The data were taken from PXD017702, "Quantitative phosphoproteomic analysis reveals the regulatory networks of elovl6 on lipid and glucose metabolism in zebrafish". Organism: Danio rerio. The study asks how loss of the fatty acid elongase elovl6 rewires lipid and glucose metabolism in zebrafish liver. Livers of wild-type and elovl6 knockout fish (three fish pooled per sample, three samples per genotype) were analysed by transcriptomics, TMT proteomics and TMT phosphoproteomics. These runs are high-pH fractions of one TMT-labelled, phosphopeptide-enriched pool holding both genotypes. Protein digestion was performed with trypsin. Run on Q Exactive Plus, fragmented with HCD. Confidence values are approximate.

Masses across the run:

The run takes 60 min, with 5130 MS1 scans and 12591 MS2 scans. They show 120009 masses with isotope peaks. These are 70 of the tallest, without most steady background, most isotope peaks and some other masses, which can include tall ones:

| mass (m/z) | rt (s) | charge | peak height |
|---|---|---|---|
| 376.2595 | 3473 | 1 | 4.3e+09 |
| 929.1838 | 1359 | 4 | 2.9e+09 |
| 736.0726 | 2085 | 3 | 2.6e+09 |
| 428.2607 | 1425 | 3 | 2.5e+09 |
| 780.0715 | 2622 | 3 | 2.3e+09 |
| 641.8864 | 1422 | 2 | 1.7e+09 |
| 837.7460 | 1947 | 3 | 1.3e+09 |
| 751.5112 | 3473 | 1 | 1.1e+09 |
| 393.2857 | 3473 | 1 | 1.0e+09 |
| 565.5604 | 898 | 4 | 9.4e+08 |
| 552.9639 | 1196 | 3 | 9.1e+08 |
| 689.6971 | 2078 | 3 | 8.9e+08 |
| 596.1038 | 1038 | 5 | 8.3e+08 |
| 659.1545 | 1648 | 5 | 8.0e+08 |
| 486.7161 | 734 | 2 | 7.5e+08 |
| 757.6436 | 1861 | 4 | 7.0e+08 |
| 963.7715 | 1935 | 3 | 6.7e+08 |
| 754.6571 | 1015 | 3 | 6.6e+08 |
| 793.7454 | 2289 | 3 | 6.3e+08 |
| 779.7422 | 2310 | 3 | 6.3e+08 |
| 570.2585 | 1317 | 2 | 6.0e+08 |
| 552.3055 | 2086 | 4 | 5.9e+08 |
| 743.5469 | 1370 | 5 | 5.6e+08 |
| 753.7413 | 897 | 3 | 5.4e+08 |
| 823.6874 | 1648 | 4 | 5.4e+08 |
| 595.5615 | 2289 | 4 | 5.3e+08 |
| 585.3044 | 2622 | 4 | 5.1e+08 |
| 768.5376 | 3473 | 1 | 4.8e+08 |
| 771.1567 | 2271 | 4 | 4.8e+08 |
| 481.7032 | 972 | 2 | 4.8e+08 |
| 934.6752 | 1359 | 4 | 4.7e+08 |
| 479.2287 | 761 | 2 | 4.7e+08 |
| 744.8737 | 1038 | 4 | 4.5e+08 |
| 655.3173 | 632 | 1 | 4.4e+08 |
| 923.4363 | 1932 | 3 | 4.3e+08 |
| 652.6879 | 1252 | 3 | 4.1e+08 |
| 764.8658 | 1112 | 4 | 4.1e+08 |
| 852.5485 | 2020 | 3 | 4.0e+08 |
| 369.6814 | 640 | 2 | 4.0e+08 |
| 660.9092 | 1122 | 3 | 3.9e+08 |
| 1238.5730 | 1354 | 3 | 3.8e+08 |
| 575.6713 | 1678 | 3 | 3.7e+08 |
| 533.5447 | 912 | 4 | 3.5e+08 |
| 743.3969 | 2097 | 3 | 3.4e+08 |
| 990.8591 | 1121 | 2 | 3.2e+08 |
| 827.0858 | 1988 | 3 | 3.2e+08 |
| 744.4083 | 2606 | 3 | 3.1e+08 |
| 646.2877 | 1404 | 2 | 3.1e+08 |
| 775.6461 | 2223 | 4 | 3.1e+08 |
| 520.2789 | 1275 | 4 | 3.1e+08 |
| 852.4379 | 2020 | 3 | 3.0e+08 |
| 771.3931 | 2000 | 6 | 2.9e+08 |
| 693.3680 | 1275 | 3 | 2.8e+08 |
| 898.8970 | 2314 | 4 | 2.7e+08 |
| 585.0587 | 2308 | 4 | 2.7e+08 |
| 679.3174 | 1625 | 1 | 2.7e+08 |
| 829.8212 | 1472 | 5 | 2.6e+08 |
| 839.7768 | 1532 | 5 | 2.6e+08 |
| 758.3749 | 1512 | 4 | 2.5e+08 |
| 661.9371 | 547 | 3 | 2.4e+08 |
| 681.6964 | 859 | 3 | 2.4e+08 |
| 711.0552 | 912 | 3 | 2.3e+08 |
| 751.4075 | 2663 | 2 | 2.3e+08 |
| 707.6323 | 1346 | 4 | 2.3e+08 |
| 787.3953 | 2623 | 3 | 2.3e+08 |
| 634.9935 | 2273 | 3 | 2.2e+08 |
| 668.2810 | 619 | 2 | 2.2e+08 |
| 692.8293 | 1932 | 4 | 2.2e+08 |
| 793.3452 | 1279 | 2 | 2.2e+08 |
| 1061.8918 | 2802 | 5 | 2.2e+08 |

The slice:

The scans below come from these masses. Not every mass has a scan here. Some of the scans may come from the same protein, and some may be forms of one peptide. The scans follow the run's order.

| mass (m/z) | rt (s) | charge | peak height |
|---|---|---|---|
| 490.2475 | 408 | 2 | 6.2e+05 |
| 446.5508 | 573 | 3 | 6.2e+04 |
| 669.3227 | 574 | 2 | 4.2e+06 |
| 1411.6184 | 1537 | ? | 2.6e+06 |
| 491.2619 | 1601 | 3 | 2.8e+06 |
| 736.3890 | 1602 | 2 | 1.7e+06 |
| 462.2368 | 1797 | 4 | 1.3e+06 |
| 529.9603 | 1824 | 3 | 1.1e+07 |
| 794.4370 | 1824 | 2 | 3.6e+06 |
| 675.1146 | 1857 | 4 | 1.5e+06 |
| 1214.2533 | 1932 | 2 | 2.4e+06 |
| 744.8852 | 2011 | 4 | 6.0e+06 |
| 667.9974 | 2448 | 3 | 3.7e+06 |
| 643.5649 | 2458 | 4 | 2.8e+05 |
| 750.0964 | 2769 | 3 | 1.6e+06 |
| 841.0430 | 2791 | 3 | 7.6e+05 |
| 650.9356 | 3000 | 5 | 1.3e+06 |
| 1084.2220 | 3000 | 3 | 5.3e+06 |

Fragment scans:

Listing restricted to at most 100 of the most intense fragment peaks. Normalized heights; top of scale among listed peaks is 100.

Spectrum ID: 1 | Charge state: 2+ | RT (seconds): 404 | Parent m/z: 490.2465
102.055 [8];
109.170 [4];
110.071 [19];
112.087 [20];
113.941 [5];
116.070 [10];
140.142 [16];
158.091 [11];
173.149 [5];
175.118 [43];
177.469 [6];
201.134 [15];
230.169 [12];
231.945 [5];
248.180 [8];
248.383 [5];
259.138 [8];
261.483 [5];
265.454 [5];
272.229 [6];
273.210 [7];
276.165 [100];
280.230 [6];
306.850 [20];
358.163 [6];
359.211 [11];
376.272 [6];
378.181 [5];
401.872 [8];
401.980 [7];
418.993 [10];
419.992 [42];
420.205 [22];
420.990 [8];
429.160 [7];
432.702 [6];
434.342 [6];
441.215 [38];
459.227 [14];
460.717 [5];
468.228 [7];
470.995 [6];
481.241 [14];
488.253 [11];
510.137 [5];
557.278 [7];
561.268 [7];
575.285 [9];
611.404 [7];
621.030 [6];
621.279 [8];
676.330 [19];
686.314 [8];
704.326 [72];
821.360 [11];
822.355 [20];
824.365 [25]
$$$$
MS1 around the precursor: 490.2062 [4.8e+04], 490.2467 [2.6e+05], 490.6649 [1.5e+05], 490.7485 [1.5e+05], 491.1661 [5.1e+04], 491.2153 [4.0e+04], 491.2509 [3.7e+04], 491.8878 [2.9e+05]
Interpretation: none found

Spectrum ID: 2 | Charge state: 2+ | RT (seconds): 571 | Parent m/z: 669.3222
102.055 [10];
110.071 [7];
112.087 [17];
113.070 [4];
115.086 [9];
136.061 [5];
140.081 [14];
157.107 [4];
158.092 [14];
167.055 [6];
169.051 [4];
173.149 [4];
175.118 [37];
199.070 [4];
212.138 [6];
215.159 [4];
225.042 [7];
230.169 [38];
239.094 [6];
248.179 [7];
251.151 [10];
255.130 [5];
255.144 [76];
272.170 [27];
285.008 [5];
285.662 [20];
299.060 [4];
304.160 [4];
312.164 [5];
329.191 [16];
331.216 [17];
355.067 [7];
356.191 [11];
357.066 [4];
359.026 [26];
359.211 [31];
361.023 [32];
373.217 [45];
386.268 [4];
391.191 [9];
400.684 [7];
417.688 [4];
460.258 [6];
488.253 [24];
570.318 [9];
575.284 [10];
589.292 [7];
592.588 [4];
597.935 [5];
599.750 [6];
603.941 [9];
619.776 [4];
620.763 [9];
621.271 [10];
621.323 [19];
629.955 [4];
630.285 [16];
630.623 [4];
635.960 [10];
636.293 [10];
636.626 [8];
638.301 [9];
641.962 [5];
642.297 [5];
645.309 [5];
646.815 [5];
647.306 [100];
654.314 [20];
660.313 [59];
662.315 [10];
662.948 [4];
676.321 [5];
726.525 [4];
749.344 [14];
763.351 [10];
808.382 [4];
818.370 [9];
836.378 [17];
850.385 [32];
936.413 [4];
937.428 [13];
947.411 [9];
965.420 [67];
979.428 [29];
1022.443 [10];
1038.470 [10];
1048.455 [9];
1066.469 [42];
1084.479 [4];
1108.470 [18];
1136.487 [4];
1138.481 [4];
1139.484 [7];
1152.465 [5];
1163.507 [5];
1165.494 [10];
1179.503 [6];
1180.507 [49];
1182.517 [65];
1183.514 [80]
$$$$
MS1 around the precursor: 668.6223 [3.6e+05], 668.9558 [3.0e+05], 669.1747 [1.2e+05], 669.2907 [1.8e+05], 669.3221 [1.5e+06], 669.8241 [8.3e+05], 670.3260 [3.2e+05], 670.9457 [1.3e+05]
Interpretation: (+229.16)-EESSSSETPR, probability 99%
Peak labels: y2-NH3 = 255.14; b7 = 965.42; precursor-H2O(2+) = 660.31; y3 = 373.22; b8 = 1066.47; intact tag = 230.17; y1 = 175.12; y8 = 850.39; b1 = 359.21; y9 = 979.43; y2 = 272.17; b2 = 488.25; b6 = 836.38; a1 = 331.22; Imm-R-NH3 = 112.09; b5 = 749.34; y1-NH3 = 158.09; a7 = 937.43; y3-NH3 = 356.19; y7 = 763.35; a8 = 1038.47; b4 = 662.32; Imm-E = 102.06; b3 = 575.28; b8-H2O = 1048.46; b7-H2O = 947.41; b6-H2O = 818.37; y5 = 589.29; a2 = 460.26; y6 = 676.32; a6 = 808.38; y1-H2O = 157.11

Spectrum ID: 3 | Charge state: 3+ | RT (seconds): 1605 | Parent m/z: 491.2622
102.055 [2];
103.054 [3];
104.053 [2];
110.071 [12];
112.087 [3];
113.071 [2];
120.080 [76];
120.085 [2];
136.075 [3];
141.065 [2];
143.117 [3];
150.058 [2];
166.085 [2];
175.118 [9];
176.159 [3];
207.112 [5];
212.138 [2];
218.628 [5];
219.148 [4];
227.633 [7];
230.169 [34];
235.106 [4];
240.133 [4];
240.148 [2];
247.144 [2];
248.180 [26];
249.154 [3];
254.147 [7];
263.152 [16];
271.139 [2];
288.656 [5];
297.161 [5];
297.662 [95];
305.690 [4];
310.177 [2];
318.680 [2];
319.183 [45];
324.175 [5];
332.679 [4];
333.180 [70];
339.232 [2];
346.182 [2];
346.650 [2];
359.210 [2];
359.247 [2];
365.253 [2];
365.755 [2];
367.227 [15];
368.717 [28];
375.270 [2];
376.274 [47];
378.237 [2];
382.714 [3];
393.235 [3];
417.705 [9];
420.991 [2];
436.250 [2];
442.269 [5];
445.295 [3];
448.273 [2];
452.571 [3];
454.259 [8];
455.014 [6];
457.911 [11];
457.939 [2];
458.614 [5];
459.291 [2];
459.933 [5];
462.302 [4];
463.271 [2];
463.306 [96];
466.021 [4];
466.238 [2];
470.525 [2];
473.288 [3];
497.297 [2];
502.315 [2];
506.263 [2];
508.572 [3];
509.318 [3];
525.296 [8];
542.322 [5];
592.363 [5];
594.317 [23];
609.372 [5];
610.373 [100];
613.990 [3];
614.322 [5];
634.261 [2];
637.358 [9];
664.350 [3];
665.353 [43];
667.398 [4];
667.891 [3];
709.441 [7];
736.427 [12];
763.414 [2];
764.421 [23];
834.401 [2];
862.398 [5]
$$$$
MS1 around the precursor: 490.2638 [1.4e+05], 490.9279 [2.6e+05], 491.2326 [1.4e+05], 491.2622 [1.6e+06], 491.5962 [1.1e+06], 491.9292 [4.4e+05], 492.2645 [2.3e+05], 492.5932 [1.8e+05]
Interpretation: (+229.16)-HSAS(+79.97)AVFSK(+229.16), probability 99%
Peak labels: y3 = 610.37; y2 = 463.31; b4-H3PO4(2+) = 297.66; Imm-F = 120.08; b5-H3PO4(2+) = 333.18; y1 = 376.27; b5-H3PO4 = 665.35; intact tag = 230.17; b6-H3PO4 = 764.42; b4-H3PO4 = 594.32; b3(2+) = 263.15; b1 = 367.23; Imm-H = 110.07; b3 = 525.30; b2 = 454.26; b3-H2O(2+) = 254.15; b2(2+) = 227.63; y4 = 709.44; int FS-CO = 207.11; y3-H2O = 592.36; b2-H2O(2+) = 218.63; b6 = 862.40; y3(2+) = 305.69; int VF-CO = 219.15; int FS = 235.11; y2-H2O = 445.30; b6-H3PO4(2+) = 382.71; b2-H2O = 436.25; y1-NH3 = 359.25; b4(2+) = 346.65; a3 = 497.30; int VF = 247.14; a6 = 834.40; a1 = 339.23

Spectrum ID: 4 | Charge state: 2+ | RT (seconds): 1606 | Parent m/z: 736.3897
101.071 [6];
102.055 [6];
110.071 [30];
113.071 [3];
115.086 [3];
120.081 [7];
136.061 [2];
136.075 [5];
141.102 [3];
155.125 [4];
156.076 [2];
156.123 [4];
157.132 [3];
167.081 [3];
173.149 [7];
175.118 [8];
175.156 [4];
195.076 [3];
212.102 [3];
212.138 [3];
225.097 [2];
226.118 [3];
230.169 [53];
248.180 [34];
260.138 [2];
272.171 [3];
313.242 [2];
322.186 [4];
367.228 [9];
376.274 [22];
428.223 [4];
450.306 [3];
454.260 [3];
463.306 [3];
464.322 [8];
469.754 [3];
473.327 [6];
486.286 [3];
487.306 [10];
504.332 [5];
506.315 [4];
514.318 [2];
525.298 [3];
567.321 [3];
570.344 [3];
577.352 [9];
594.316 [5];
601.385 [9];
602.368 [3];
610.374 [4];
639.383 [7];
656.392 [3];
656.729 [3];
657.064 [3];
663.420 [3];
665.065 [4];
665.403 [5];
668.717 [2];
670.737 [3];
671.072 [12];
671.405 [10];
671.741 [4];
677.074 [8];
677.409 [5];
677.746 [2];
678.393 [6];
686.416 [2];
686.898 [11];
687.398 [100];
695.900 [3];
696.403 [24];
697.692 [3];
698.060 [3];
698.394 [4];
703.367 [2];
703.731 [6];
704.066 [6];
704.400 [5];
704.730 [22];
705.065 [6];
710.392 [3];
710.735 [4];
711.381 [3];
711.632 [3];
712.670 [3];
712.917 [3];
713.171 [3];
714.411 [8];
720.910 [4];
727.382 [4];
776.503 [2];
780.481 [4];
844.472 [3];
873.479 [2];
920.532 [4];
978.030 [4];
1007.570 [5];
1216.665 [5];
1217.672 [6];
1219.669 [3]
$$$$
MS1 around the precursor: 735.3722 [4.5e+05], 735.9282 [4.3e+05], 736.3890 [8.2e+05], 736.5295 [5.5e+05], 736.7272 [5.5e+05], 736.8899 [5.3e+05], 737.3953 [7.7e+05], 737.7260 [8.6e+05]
The same neutral mass as scan 3, in a different charge state and at about the same time. Recurring here: that scan's b1, b2, b3, y1, y2 and y3.
Interpretation: (+229.16)-HSAS(+79.97)AVFSK(+229.16), probability 99%
Peak labels: precursor-H3PO4(2+) = 687.40; intact tag = 230.17; Imm-H = 110.07; y1 = 376.27; b1 = 367.23; Imm-F = 120.08; y8-H3PO4 = 1007.57; b4-H3PO4 = 594.32; precursor-H2O(2+) = 727.38; y3 = 610.37; y5 = 780.48; y7-H3PO4 = 920.53; y2 = 463.31; b2 = 454.26; b3 = 525.30

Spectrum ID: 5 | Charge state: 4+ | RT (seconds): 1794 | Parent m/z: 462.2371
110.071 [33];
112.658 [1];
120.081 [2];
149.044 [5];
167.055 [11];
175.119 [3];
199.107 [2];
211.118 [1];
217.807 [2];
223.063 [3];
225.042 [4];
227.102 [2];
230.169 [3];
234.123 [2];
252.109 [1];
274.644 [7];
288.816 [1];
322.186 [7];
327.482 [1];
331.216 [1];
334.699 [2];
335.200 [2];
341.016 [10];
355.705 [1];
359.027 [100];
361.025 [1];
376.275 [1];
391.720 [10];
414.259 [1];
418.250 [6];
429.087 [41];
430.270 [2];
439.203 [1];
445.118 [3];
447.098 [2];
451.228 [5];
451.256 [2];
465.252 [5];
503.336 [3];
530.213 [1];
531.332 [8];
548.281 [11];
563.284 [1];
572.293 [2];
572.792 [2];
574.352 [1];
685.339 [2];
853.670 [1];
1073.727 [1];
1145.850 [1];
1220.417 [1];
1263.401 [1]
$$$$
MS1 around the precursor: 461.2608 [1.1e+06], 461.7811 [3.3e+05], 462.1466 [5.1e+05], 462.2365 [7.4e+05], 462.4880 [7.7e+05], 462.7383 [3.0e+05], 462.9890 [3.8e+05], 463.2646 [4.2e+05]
Interpretation: (+229.16)-TSIHNFMTHPEFR, probability 99%
Peak labels: Imm-H = 110.07; y4 = 548.28; b5(2+) = 391.72; b3 = 531.33; y2 = 322.19; y4(2+) = 274.64; b2 = 418.25; y3 = 451.23; b6(2+) = 465.25; y1 = 175.12; a3 = 503.34; intact tag = 230.17; Imm-F = 120.08; b8-H2O(2+) 13C = 572.79; b4(2+) = 334.70; b8-H2O(2+) = 572.29; y5 = 685.34; b1 = 331.22; y10(3+) = 439.20; int HNFM = 530.21

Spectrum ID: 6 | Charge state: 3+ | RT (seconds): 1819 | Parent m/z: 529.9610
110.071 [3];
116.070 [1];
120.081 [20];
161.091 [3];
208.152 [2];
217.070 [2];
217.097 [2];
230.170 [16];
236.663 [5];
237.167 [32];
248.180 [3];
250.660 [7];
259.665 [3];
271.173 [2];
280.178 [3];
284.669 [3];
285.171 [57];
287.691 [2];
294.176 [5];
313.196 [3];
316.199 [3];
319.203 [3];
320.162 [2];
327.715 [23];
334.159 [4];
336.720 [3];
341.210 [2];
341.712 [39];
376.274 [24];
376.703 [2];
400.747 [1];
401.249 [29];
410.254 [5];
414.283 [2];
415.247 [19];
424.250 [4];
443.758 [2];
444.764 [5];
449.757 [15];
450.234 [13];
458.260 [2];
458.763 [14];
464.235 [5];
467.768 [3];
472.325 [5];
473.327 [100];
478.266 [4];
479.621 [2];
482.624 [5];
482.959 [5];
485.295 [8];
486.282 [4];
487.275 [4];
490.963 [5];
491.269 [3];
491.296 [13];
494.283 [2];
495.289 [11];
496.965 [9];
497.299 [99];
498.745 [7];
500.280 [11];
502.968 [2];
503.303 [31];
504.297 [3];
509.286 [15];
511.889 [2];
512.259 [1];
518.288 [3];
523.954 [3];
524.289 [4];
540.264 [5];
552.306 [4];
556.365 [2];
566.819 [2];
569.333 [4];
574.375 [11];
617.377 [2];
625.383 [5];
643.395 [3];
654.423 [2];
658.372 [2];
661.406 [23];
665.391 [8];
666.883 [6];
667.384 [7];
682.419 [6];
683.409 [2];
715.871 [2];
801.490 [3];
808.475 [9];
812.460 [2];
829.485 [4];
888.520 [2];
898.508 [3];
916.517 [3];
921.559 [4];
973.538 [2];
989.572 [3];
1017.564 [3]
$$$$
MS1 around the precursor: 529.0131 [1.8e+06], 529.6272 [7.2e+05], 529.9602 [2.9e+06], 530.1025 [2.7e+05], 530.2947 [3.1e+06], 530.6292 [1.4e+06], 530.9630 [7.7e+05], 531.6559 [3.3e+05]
Interpretation: (+229.16)-RGGS(+79.97)LFSTPK(+229.16), probability 99%
Peak labels: y2 = 473.33; precursor-H3PO4(3+) = 497.30; b4-H3PO4(2+) = 285.17; b5-H3PO4(2+) = 341.71; y2(2+) = 237.17; y1 = 376.27; y4 = 661.41; Imm-F = 120.08; b6-H3PO4(2+) = 415.25; intact tag = 230.17; b8-H3PO4(2+) = 509.29; b7-H3PO4(2+) = 458.76; y3 = 574.38; y5 = 808.48; b3(2+) = 250.66; b7-H2O(2+) = 498.75; b5-H3PO4 = 682.42; b6(2+) = 464.24; b4(2+) = 334.16; b6-H3PO4 = 829.49; b4-H3PO4 = 569.33; y6 = 921.56; precursor-H2O(3+) 13C = 524.29; precursor-H2O(3+) = 523.95; b8-H3PO4 = 1017.56; b7-H3PO4 = 916.52; y4-H2O = 643.40; y3(2+) = 287.69; y3-H2O = 556.37

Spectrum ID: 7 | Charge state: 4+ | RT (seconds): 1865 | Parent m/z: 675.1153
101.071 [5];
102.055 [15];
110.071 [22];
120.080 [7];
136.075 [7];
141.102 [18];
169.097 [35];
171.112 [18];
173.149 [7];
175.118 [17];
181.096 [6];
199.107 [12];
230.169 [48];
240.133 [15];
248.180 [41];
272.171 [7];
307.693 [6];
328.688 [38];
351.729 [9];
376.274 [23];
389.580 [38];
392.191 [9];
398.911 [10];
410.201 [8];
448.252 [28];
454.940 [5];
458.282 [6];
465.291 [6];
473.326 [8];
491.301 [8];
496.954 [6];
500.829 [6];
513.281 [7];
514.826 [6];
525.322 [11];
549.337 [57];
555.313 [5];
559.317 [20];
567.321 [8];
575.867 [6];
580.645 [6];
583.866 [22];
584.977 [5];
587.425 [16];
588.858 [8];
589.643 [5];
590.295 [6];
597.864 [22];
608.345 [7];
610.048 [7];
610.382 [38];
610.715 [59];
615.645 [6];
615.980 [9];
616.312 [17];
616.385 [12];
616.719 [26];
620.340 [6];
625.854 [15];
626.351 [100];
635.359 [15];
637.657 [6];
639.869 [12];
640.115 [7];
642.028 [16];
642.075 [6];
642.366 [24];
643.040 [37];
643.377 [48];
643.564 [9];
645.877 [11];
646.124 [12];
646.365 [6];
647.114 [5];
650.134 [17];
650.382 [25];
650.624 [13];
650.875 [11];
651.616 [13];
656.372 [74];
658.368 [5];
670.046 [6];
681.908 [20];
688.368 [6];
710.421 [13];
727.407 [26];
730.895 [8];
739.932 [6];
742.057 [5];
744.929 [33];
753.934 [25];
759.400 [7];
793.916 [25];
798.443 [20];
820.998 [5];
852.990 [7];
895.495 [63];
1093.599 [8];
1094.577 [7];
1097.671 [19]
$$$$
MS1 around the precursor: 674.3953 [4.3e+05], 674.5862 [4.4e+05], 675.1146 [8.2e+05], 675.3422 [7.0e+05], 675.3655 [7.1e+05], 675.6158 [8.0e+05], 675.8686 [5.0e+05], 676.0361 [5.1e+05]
Interpretation: (+229.16)-K(+229.16)PTGSVS(+79.97)PPAGSPTPAAPPSSIR, probability 95%
Peak labels: y6 = 656.37; y9 = 895.50; b7-H3PO4(2+) = 549.34; intact tag = 230.17; y6(2+) = 328.69; y9(2+) = 448.25; y7 = 727.41; b12-H2O(2+) = 793.92; b12-H3PO4(2+) = 753.93; b8-H3PO4(2+) = 597.86; y5 = 559.32; y8 = 798.44; b10-H3PO4(2+) = 681.91; b7-H3PO4 = 1097.67; y1 = 175.12; b1 = 587.43; int PAA = 240.13; b11-H3PO4(2+) = 710.42; precursor-H3PO4(4+) = 650.62; precursor-H3PO4(4+) 13C = 650.88; b10(2+) = 730.90; y11 = 1093.60; int PPAGS = 410.20; b14-H3PO4(2+) = 852.99; b11(2+) = 759.40; b6(2+) = 514.83; b5(2+) = 465.29

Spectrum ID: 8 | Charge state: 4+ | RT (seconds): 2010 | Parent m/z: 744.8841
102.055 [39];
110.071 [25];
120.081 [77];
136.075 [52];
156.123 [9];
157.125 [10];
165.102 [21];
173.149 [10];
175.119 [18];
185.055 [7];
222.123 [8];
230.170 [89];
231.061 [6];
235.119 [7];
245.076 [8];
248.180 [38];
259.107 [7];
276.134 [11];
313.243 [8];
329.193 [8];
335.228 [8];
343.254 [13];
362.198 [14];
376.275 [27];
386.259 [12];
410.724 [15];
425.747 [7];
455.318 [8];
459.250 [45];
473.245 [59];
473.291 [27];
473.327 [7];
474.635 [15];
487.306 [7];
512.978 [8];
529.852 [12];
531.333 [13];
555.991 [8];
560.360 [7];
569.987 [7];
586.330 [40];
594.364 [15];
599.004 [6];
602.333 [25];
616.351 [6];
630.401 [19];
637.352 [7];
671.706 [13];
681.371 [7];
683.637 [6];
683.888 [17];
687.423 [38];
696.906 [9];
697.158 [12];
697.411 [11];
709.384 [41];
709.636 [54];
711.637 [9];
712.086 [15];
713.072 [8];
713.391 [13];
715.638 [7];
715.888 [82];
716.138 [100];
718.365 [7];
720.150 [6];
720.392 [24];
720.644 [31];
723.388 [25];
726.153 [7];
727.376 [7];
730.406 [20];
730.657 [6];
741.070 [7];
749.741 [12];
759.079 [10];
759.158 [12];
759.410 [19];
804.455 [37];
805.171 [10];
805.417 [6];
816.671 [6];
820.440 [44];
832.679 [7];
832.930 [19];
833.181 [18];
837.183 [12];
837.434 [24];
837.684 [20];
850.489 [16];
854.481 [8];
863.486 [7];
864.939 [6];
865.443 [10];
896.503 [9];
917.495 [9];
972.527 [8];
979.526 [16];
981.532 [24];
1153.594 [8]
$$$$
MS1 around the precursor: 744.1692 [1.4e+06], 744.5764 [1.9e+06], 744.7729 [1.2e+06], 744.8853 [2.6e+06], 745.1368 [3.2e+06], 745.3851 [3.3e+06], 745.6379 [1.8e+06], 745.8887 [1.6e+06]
Interpretation: (+229.16)-ISTVGYESSPK(+229.16)PSTS(+79.97)PPHLGSPGR, probability 70%; else (+229.16)-ISTVGYESSPK(+229.16)PS(+79.97)TSPPHLGSPGR, probability 10%; else (+229.16)-ISTVGYESSPK(+229.16)PST(+79.97)SPPHLGSPGR, probability 10%
Too few site-determining ions to place the modification firmly.
Peak labels (first sequence): intact tag = 230.17; y5 = 473.25; Imm-Y = 136.08; y9(2+) = 459.25; y8 = 820.44; y6 = 586.33; Imm-E = 102.06; b5 = 687.42; b11(2+) = 804.46; precursor-H3PO4(4+) 13C = 720.64; Imm-H = 110.07; y7 = 723.39; b15-H3PO4(2+) = 981.53; precursor-H3PO4(4+) = 720.39; y3(2+) = 165.10; b4 = 630.40; y1 = 175.12; b6 = 850.49; b7 = 979.53; y8(2+) = 410.72; y7(2+) = 362.20; b3 = 531.33; b1 = 343.25; b13(2+) = 896.50; y9 = 917.50; y3 = 329.19; b9 = 1153.59; y15-H3PO4(2+) = 863.49

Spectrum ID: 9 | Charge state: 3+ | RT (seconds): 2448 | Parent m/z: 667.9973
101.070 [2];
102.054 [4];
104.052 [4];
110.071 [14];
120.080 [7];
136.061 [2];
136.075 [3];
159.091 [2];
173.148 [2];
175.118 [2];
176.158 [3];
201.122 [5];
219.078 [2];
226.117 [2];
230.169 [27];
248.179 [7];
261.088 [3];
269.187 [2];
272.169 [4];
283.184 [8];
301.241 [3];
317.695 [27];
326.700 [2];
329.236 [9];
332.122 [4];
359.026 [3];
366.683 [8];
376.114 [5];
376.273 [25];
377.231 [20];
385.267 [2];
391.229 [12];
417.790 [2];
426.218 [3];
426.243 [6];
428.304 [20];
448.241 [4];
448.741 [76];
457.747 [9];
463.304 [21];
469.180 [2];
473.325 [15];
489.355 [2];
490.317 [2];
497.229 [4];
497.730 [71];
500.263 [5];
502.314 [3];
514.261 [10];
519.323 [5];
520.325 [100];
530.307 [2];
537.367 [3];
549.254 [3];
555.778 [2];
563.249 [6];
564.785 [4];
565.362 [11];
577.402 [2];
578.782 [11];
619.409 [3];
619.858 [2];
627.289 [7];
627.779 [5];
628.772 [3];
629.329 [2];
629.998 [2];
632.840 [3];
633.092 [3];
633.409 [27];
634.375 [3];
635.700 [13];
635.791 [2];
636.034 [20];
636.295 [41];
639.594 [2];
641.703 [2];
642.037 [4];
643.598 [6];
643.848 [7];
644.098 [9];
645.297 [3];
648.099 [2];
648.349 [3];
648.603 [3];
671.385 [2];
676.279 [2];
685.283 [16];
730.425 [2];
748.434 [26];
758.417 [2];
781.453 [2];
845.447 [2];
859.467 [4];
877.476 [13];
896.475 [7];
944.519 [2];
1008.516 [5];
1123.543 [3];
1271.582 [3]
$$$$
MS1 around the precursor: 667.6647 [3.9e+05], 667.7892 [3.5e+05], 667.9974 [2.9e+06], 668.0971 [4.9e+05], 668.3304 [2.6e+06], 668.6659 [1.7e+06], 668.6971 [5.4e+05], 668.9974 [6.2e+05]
Interpretation: (+229.16)-VVHS(+79.97)FDMEDIGSK(+229.16), probability 99%
Peak labels: y3 = 520.33; b6-H3PO4(2+) = 448.74; b6(2+) = 497.73; b9-H3PO4(2+) = 636.30; b4-H3PO4(2+) = 317.70; intact tag = 230.17; y4 = 633.41; y5 = 748.43; y1 = 376.27; y2 = 463.30; b2 = 428.30; b9(2+) = 685.28; Imm-H = 110.07; y6 = 877.48; b5-H3PO4(2+) = 391.23; b3 = 565.36; b8-H3PO4(2+) = 578.78; b7-H3PO4(2+) = 514.26; b1 = 329.24; b4(2+) = 366.68; b3(2+) = 283.18; Imm-F = 120.08; b6-H3PO4 = 896.48; y9-NH3(2+) = 627.29; b7(2+) = 563.25; y7 = 1008.52; int DME = 376.11; y6-H2O = 859.47; Imm-M = 104.05; Imm-E = 102.05; y8 = 1123.54; y3-H2O = 502.31; a1 = 301.24; b9-H3PO4 = 1271.58; a3 = 537.37; int ME = 261.09; b9-H2O(2+) = 676.28; y5-H2O = 730.43; b5-H3PO4 = 781.45

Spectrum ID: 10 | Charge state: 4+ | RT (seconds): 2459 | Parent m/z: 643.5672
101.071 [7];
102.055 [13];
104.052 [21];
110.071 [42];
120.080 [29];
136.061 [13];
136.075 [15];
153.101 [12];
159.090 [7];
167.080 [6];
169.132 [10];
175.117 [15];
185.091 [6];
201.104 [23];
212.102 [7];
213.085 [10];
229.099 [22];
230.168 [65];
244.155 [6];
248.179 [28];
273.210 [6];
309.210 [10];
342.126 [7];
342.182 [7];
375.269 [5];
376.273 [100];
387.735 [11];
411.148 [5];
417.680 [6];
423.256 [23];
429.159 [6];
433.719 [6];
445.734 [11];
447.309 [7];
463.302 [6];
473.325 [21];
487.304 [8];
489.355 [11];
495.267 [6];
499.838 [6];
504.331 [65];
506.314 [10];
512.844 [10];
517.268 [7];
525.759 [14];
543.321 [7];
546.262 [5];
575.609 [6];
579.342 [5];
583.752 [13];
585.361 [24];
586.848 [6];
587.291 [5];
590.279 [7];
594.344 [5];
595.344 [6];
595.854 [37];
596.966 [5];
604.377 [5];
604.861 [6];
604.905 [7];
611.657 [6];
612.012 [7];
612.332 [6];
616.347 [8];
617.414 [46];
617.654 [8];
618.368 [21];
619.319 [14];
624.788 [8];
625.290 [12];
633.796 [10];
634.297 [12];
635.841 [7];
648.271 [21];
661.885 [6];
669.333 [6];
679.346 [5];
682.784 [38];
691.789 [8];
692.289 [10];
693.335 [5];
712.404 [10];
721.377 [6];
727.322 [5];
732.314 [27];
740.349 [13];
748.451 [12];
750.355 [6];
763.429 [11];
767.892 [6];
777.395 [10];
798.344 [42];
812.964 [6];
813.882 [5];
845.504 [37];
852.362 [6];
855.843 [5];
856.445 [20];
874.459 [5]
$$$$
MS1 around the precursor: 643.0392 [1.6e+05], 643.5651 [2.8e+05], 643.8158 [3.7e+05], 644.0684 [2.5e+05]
Interpretation: (+229.16)-YLHGSS(+79.97)PDESVNMPMIQK(+229.16), probability 70%; else (+229.16)-YLHGS(+79.97)SPDESVNMPMIQK(+229.16), probability 25%
Too few site-determining ions to place the modification firmly.
Peak labels (first sequence): y1 = 376.27; y2 = 504.33; intact tag = 230.17; y3 = 617.41; Imm-H = 110.07; b12(2+) = 798.34; b10-H2O(2+) = 682.78; y5 = 845.50; b11-H2O(2+) = 732.31; y5(2+) = 423.26; int MP-CO = 201.10; int MP = 229.10; Imm-M = 104.05; b9(2+) = 648.27; b6-H3PO4 = 856.45; Imm-Y = 136.08; b8(2+) = 583.75; Imm-E = 102.06; y4 = 748.45; b2 = 506.31; int PD = 213.09; y3(2+) = 309.21; b10(2+) 13C = 692.29; y2-NH3 = 487.30; b10(2+) = 691.79; int PMI = 342.18; int PDE = 342.13; Imm-Q = 101.07; y2-NH3(2+) = 244.16; int PDES = 429.16; int PD-CO = 185.09

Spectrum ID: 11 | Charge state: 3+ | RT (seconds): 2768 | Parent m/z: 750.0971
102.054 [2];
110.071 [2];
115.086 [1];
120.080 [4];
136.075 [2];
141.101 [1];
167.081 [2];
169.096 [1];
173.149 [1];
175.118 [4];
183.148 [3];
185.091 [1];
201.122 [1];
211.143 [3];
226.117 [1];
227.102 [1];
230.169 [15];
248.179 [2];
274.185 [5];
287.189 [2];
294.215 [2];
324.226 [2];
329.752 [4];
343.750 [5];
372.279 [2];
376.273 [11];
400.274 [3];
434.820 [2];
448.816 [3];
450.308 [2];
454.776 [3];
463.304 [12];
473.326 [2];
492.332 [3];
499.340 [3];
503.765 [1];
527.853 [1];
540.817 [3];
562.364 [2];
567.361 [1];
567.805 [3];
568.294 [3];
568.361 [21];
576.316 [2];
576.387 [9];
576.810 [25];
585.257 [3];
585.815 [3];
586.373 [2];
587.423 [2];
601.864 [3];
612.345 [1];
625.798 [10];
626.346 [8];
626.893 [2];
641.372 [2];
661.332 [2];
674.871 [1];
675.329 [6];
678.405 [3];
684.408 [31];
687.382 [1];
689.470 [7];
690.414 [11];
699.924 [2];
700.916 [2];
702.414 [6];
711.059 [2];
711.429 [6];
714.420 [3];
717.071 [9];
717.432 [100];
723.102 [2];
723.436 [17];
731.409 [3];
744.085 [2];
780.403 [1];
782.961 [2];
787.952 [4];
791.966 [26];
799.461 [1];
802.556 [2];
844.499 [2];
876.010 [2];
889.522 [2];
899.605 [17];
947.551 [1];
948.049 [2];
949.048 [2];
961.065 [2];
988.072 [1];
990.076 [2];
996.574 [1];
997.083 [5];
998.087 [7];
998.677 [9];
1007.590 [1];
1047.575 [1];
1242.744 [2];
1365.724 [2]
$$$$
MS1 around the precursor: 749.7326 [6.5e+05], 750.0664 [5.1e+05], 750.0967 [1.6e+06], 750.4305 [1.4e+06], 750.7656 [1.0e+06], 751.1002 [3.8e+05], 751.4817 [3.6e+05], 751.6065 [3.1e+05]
Interpretation: (+229.16)-GLVS(+79.97)PSREDVPIILSK(+229.16), probability 80%; else (+229.16)-GLVSPS(+79.97)REDVPIILSK(+229.16), probability 20%
Too few site-determining ions to place the modification firmly.
Peak labels (first sequence): precursor-H3PO4(3+) = 717.43; y12(2+) = 791.97; b9-H3PO4(2+) = 576.81; b4-H3PO4 = 568.36; y6 = 899.61; intact tag = 230.17; y2 = 463.30; y1 = 376.27; b9(2+) = 625.80; y7 = 998.68; y3 = 576.39; b10-H3PO4(2+) = 626.35; y4 = 689.47; b10(2+) = 675.33; b13-H3PO4(2+) = 787.95; b12-H3PO4(2+) = 731.41; int PI-CO = 183.15; b7-H3PO4(2+) = 454.78; int PSRED = 585.26; b3 = 499.34; int PI = 211.14; b2 = 400.27; precursor-H2O(3+) = 744.09; Imm-E = 102.05; int PS-H2O = 167.08; b1 = 287.19; y14-H3PO4(2+) = 876.01; int PII = 324.23; y6(2+) = 450.31; a2 = 372.28; y5 = 802.56; y10(2+) = 699.92; y12-H2O(2+) = 782.96; b14-H3PO4(2+) = 844.50; y9 = 1242.74; b11-H3PO4(2+) = 674.87; int PS = 185.09; b12(2+) = 780.40; int LS = 201.12; b7(2+) = 503.77

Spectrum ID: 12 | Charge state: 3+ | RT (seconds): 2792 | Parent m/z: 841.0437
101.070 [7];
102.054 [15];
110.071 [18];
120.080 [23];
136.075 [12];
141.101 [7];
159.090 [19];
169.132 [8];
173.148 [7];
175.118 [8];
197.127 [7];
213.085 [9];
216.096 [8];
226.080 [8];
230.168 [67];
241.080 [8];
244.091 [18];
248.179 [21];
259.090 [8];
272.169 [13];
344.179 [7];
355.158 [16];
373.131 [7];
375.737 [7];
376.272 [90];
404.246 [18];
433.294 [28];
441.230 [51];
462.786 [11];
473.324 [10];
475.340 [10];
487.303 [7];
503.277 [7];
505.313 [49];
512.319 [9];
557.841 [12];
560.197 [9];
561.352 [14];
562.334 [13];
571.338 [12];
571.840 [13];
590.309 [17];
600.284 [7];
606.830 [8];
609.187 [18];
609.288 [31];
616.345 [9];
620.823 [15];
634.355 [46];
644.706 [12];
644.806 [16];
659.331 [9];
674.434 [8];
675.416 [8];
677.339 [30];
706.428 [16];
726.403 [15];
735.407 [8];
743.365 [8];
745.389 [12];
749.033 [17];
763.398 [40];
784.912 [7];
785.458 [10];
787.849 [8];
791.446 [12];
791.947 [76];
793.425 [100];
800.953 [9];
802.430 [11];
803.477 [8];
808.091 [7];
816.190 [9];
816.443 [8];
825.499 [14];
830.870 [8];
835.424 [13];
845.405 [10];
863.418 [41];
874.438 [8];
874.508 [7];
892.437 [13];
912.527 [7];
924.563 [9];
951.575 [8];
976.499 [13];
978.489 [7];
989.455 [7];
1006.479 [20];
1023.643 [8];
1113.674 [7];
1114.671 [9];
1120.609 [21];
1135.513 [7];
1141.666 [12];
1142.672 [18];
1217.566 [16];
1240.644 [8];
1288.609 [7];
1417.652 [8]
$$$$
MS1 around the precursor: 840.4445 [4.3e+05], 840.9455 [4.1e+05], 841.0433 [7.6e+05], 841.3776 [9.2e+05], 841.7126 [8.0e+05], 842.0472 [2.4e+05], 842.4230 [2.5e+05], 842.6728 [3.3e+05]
Interpretation: (+229.16)-SWSSWLS(+79.97)GDAENEEEEK(+229.16), probability 99%
Peak labels: y1 = 376.27; intact tag = 230.17; y2 = 505.31; y3 = 634.36; b5 = 863.42; y4 = 763.40; b4 = 677.34; y6 = 1006.48; Imm-W = 159.09; int GDA = 244.09; b3 = 590.31; b9-H3PO4 = 1217.57; Imm-E = 102.05; y5 = 892.44; a5 = 835.42; b6 = 976.50; y4-H2O = 745.39; b5-H2O = 845.41; y3-H2O = 616.35; b4-H2O = 659.33; b11-H3PO4 = 1417.65; y2-H2O = 487.30; y6-NH3 = 989.46; y7 = 1135.51; int ENE = 373.13; b10-H3PO4 = 1288.61; b2 = 503.28

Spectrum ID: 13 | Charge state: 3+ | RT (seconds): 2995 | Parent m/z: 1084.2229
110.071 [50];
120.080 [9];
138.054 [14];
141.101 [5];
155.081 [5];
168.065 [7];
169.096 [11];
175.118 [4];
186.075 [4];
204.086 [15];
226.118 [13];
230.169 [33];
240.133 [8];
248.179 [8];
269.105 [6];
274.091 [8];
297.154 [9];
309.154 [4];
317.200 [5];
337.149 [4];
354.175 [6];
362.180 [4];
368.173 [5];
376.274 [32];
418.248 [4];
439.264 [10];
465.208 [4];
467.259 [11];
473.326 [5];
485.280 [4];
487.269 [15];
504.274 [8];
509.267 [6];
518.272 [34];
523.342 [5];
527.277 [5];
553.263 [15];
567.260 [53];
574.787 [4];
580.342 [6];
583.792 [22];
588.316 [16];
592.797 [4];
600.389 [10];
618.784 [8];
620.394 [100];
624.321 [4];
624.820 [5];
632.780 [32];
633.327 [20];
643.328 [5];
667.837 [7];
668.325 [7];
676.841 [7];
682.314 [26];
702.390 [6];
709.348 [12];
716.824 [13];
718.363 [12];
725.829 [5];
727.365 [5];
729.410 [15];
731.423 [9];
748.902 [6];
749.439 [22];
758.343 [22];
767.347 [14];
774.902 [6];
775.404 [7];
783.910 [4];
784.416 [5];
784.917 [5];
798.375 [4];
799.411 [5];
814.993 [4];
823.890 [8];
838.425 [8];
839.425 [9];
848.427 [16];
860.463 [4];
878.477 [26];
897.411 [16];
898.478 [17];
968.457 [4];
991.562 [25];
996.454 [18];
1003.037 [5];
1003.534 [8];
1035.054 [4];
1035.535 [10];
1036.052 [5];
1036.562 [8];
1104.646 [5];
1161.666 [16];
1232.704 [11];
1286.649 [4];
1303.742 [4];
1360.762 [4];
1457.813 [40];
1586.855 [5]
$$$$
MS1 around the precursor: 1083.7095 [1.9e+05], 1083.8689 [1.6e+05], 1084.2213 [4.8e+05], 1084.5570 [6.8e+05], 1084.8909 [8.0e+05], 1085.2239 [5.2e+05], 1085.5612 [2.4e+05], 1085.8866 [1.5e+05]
Interpretation: (+229.16)-STS(+79.97)TPNVHMVSTLEPGAAGLLEEPFK(+229.16), probability 50%; else (+229.16)-STST(+79.97)PNVHMVSTLEPGAAGLLEEPFK(+229.16), probability 45%
Too few site-determining ions to place the modification firmly.
Peak labels (first sequence): y3 = 620.39; b8(2+) = 567.26; Imm-H = 110.07; y12 = 1457.81; b8-H3PO4(2+) = 518.27; intact tag = 230.17; b9(2+) = 632.78; y1 = 376.27; b10(2+) = 682.31; y5 = 878.48; y6 = 991.56; y4 = 749.44; b9-H3PO4(2+) = 583.79; b10-H3PO4(2+) = 633.33; b7 = 996.45; b7-H3PO4 = 898.48; b14-H3PO4(2+) = 848.43; b14(2+) = 897.41; y8 = 1161.67; b4-H3PO4 = 588.32; b3-H3PO4 = 487.27; y12(2+) = 729.41; b12-H2O(2+) = 767.35; int PGA = 226.12; b11-H2O(2+) = 716.82; int PGAAGL = 467.26; y9 = 1232.70; b8-H3PO4 = 1035.54; Imm-F = 120.08; y4-H2O = 731.42; int PGAA = 297.15; b13-H2O(2+) = 823.89; b11-H3PO4(2+) = 676.84; int PGAAG = 354.18; int HM = 269.11; b11(2+) = 725.83; b12-H3PO4(2+) = 727.37; b13-H3PO4(2+) 13C2 = 784.92; y7 = 1104.65; b6-H3PO4 = 799.41; b13-H3PO4(2+) 13C = 784.42; int PG = 155.08; y13 = 1586.86; b1 = 317.20; int VHM = 368.17; y2 = 523.34; y11 = 1360.76; y10 = 1303.74; a7 = 968.46; b2 = 418.25; b13-H3PO4(2+) = 783.91; y5-H2O = 860.46

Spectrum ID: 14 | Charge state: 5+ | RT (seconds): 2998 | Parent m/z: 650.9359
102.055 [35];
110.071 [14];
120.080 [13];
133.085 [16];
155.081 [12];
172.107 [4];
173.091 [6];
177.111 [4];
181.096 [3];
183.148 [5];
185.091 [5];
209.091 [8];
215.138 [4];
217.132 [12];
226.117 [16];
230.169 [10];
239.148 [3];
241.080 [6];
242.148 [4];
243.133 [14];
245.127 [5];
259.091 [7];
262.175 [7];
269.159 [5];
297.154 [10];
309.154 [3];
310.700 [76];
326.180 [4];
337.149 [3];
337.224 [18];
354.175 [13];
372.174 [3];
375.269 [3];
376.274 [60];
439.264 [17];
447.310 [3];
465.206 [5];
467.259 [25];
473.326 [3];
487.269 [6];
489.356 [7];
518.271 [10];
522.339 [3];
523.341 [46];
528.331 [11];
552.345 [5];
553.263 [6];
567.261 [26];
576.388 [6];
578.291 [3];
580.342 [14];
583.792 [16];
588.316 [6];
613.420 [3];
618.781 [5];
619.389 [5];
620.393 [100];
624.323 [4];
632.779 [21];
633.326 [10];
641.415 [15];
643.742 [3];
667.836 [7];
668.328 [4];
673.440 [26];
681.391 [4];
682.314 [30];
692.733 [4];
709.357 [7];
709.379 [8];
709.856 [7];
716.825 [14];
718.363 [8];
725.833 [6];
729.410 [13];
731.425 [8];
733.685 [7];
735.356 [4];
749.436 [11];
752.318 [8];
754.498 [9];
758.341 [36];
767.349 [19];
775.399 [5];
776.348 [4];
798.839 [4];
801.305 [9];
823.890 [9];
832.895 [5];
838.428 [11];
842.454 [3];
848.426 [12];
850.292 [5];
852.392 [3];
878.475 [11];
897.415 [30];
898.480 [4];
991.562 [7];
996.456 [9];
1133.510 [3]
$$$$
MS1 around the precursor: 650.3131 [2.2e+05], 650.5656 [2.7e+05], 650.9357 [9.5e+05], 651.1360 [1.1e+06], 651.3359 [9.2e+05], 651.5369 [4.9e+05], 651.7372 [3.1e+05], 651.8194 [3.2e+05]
Interpretation: (+229.16)-STST(+79.97)PNVHMVSTLEPGAAGLLEEPFK(+229.16), probability 45%; else (+229.16)-STS(+79.97)TPNVHMVSTLEPGAAGLLEEPFK(+229.16), probability 35%; else (+229.16)-ST(+79.97)STPNVHMVSTLEPGAAGLLEEPFK(+229.16), probability 10%; else (+229.16)-S(+79.97)TSTPNVHMVSTLEPGAAGLLEEPFK(+229.16), probability 5%
Too few site-determining ions to place the modification firmly.
Peak labels (first sequence): y3 = 620.39; y3(2+) = 310.70; y1 = 376.27; y2 = 523.34; Imm-E = 102.06; b14(2+) = 897.42; b10(2+) = 682.31; b8(2+) = 567.26; int PGAAGL = 467.26; b9(2+) = 632.78; b12-H2O(2+) = 767.35; int PGA = 226.12; b9-H3PO4(2+) = 583.79; int LE = 243.13; Imm-H = 110.07; b11-H2O(2+) = 716.83; Imm-F = 120.08; y12(2+) = 729.41; int PGAAG = 354.18; b14-H3PO4(2+) = 848.43; int PF-CO = 217.13; int PG = 155.08; y5 = 878.48; y4 = 749.44; b8-H3PO4(2+) = 518.27; b10-H3PO4(2+) = 633.33; intact tag = 230.17; int PGAA = 297.15; b13-H2O(2+) = 823.89; b7 = 996.46; y4-H2O = 731.43; int EE = 259.09; y6 = 991.56; y2(2+) = 262.18; int EE-H2O = 241.08; b4-H3PO4 = 588.32; b3-H2O = 487.27; b11(2+) = 725.83; b13(2+) = 832.90; int PF = 245.13; int TL = 215.14; int AGL = 242.15; b12(2+) = 776.35; b7-H3PO4 = 898.48; b8 = 1133.51; int LEE = 372.17

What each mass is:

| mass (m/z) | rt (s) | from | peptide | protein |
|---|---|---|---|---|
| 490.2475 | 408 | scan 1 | unassigned | - |
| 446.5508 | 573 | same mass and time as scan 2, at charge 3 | (+229.16)-EESSSSETPR | svild |
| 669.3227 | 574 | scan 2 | (+229.16)-EESSSSETPR | svild |
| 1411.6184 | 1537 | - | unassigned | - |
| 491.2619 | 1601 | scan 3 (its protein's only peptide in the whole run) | (+229.16)-HSAS(+79.97)AVFSK(+229.16) | abhd15b (rests on one peptide) |
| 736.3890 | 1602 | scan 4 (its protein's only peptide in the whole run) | (+229.16)-HSAS(+79.97)AVFSK(+229.16) | abhd15b (rests on one peptide) |
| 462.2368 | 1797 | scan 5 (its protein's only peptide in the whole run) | (+229.16)-TSIHNFMTHPEFR | atp2b1a (rests on one peptide) |
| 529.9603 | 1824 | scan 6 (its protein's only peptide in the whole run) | (+229.16)-RGGS(+79.97)LFSTPK(+229.16) | trim2b (rests on one peptide) |
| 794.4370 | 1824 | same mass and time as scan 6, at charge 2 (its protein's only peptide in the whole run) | (+229.16)-RGGS(+79.97)LFSTPK(+229.16) | trim2b (rests on one peptide) |
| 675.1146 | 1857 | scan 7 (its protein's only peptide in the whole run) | (+229.16)-K(+229.16)PTGSVS(+79.97)PPAGSPTPAAPPSSIR | tsc2 (rests on one peptide) |
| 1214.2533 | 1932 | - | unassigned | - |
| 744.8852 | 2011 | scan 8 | (+229.16)-ISTVGYESSPK(+229.16)PSTS(+79.97)PPHLGSPGR (site uncertain) | araf |
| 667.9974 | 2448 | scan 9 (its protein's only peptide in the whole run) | (+229.16)-VVHS(+79.97)FDMEDIGSK(+229.16) | Uncharacterized protein LOC541492 (Q58EB0) (rests on one peptide) |
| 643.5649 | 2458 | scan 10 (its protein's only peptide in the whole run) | (+229.16)-YLHGSS(+79.97)PDESVNMPMIQK(+229.16) (site uncertain) | rps6kc1 (rests on one peptide) |
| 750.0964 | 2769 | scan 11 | (+229.16)-GLVS(+79.97)PSREDVPIILSK(+229.16) (site uncertain) | svild |
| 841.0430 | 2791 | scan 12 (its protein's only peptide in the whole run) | (+229.16)-SWSSWLS(+79.97)GDAENEEEEK(+229.16) | syap1 (rests on one peptide) |
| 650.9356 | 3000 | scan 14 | (+229.16)-STST(+79.97)PNVHMVSTLEPGAAGLLEEPFK(+229.16) (site uncertain) | araf |
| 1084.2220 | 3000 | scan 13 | (+229.16)-STS(+79.97)TPNVHMVSTLEPGAAGLLEEPFK(+229.16) (site uncertain) | araf |

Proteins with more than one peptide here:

- Scans 2 and 11: 2 peptides of Supervillin isoform X1 (svild, A0AC58GXG4). These scans cover residues 327-336 and 468-483 of its 1460 residues.
- Scans 8, 13 and 14: 2 peptides of non-specific serine/threonine protein kinase (araf, Q5M7Y2). These scans cover residues 217-266 of its 604 residues.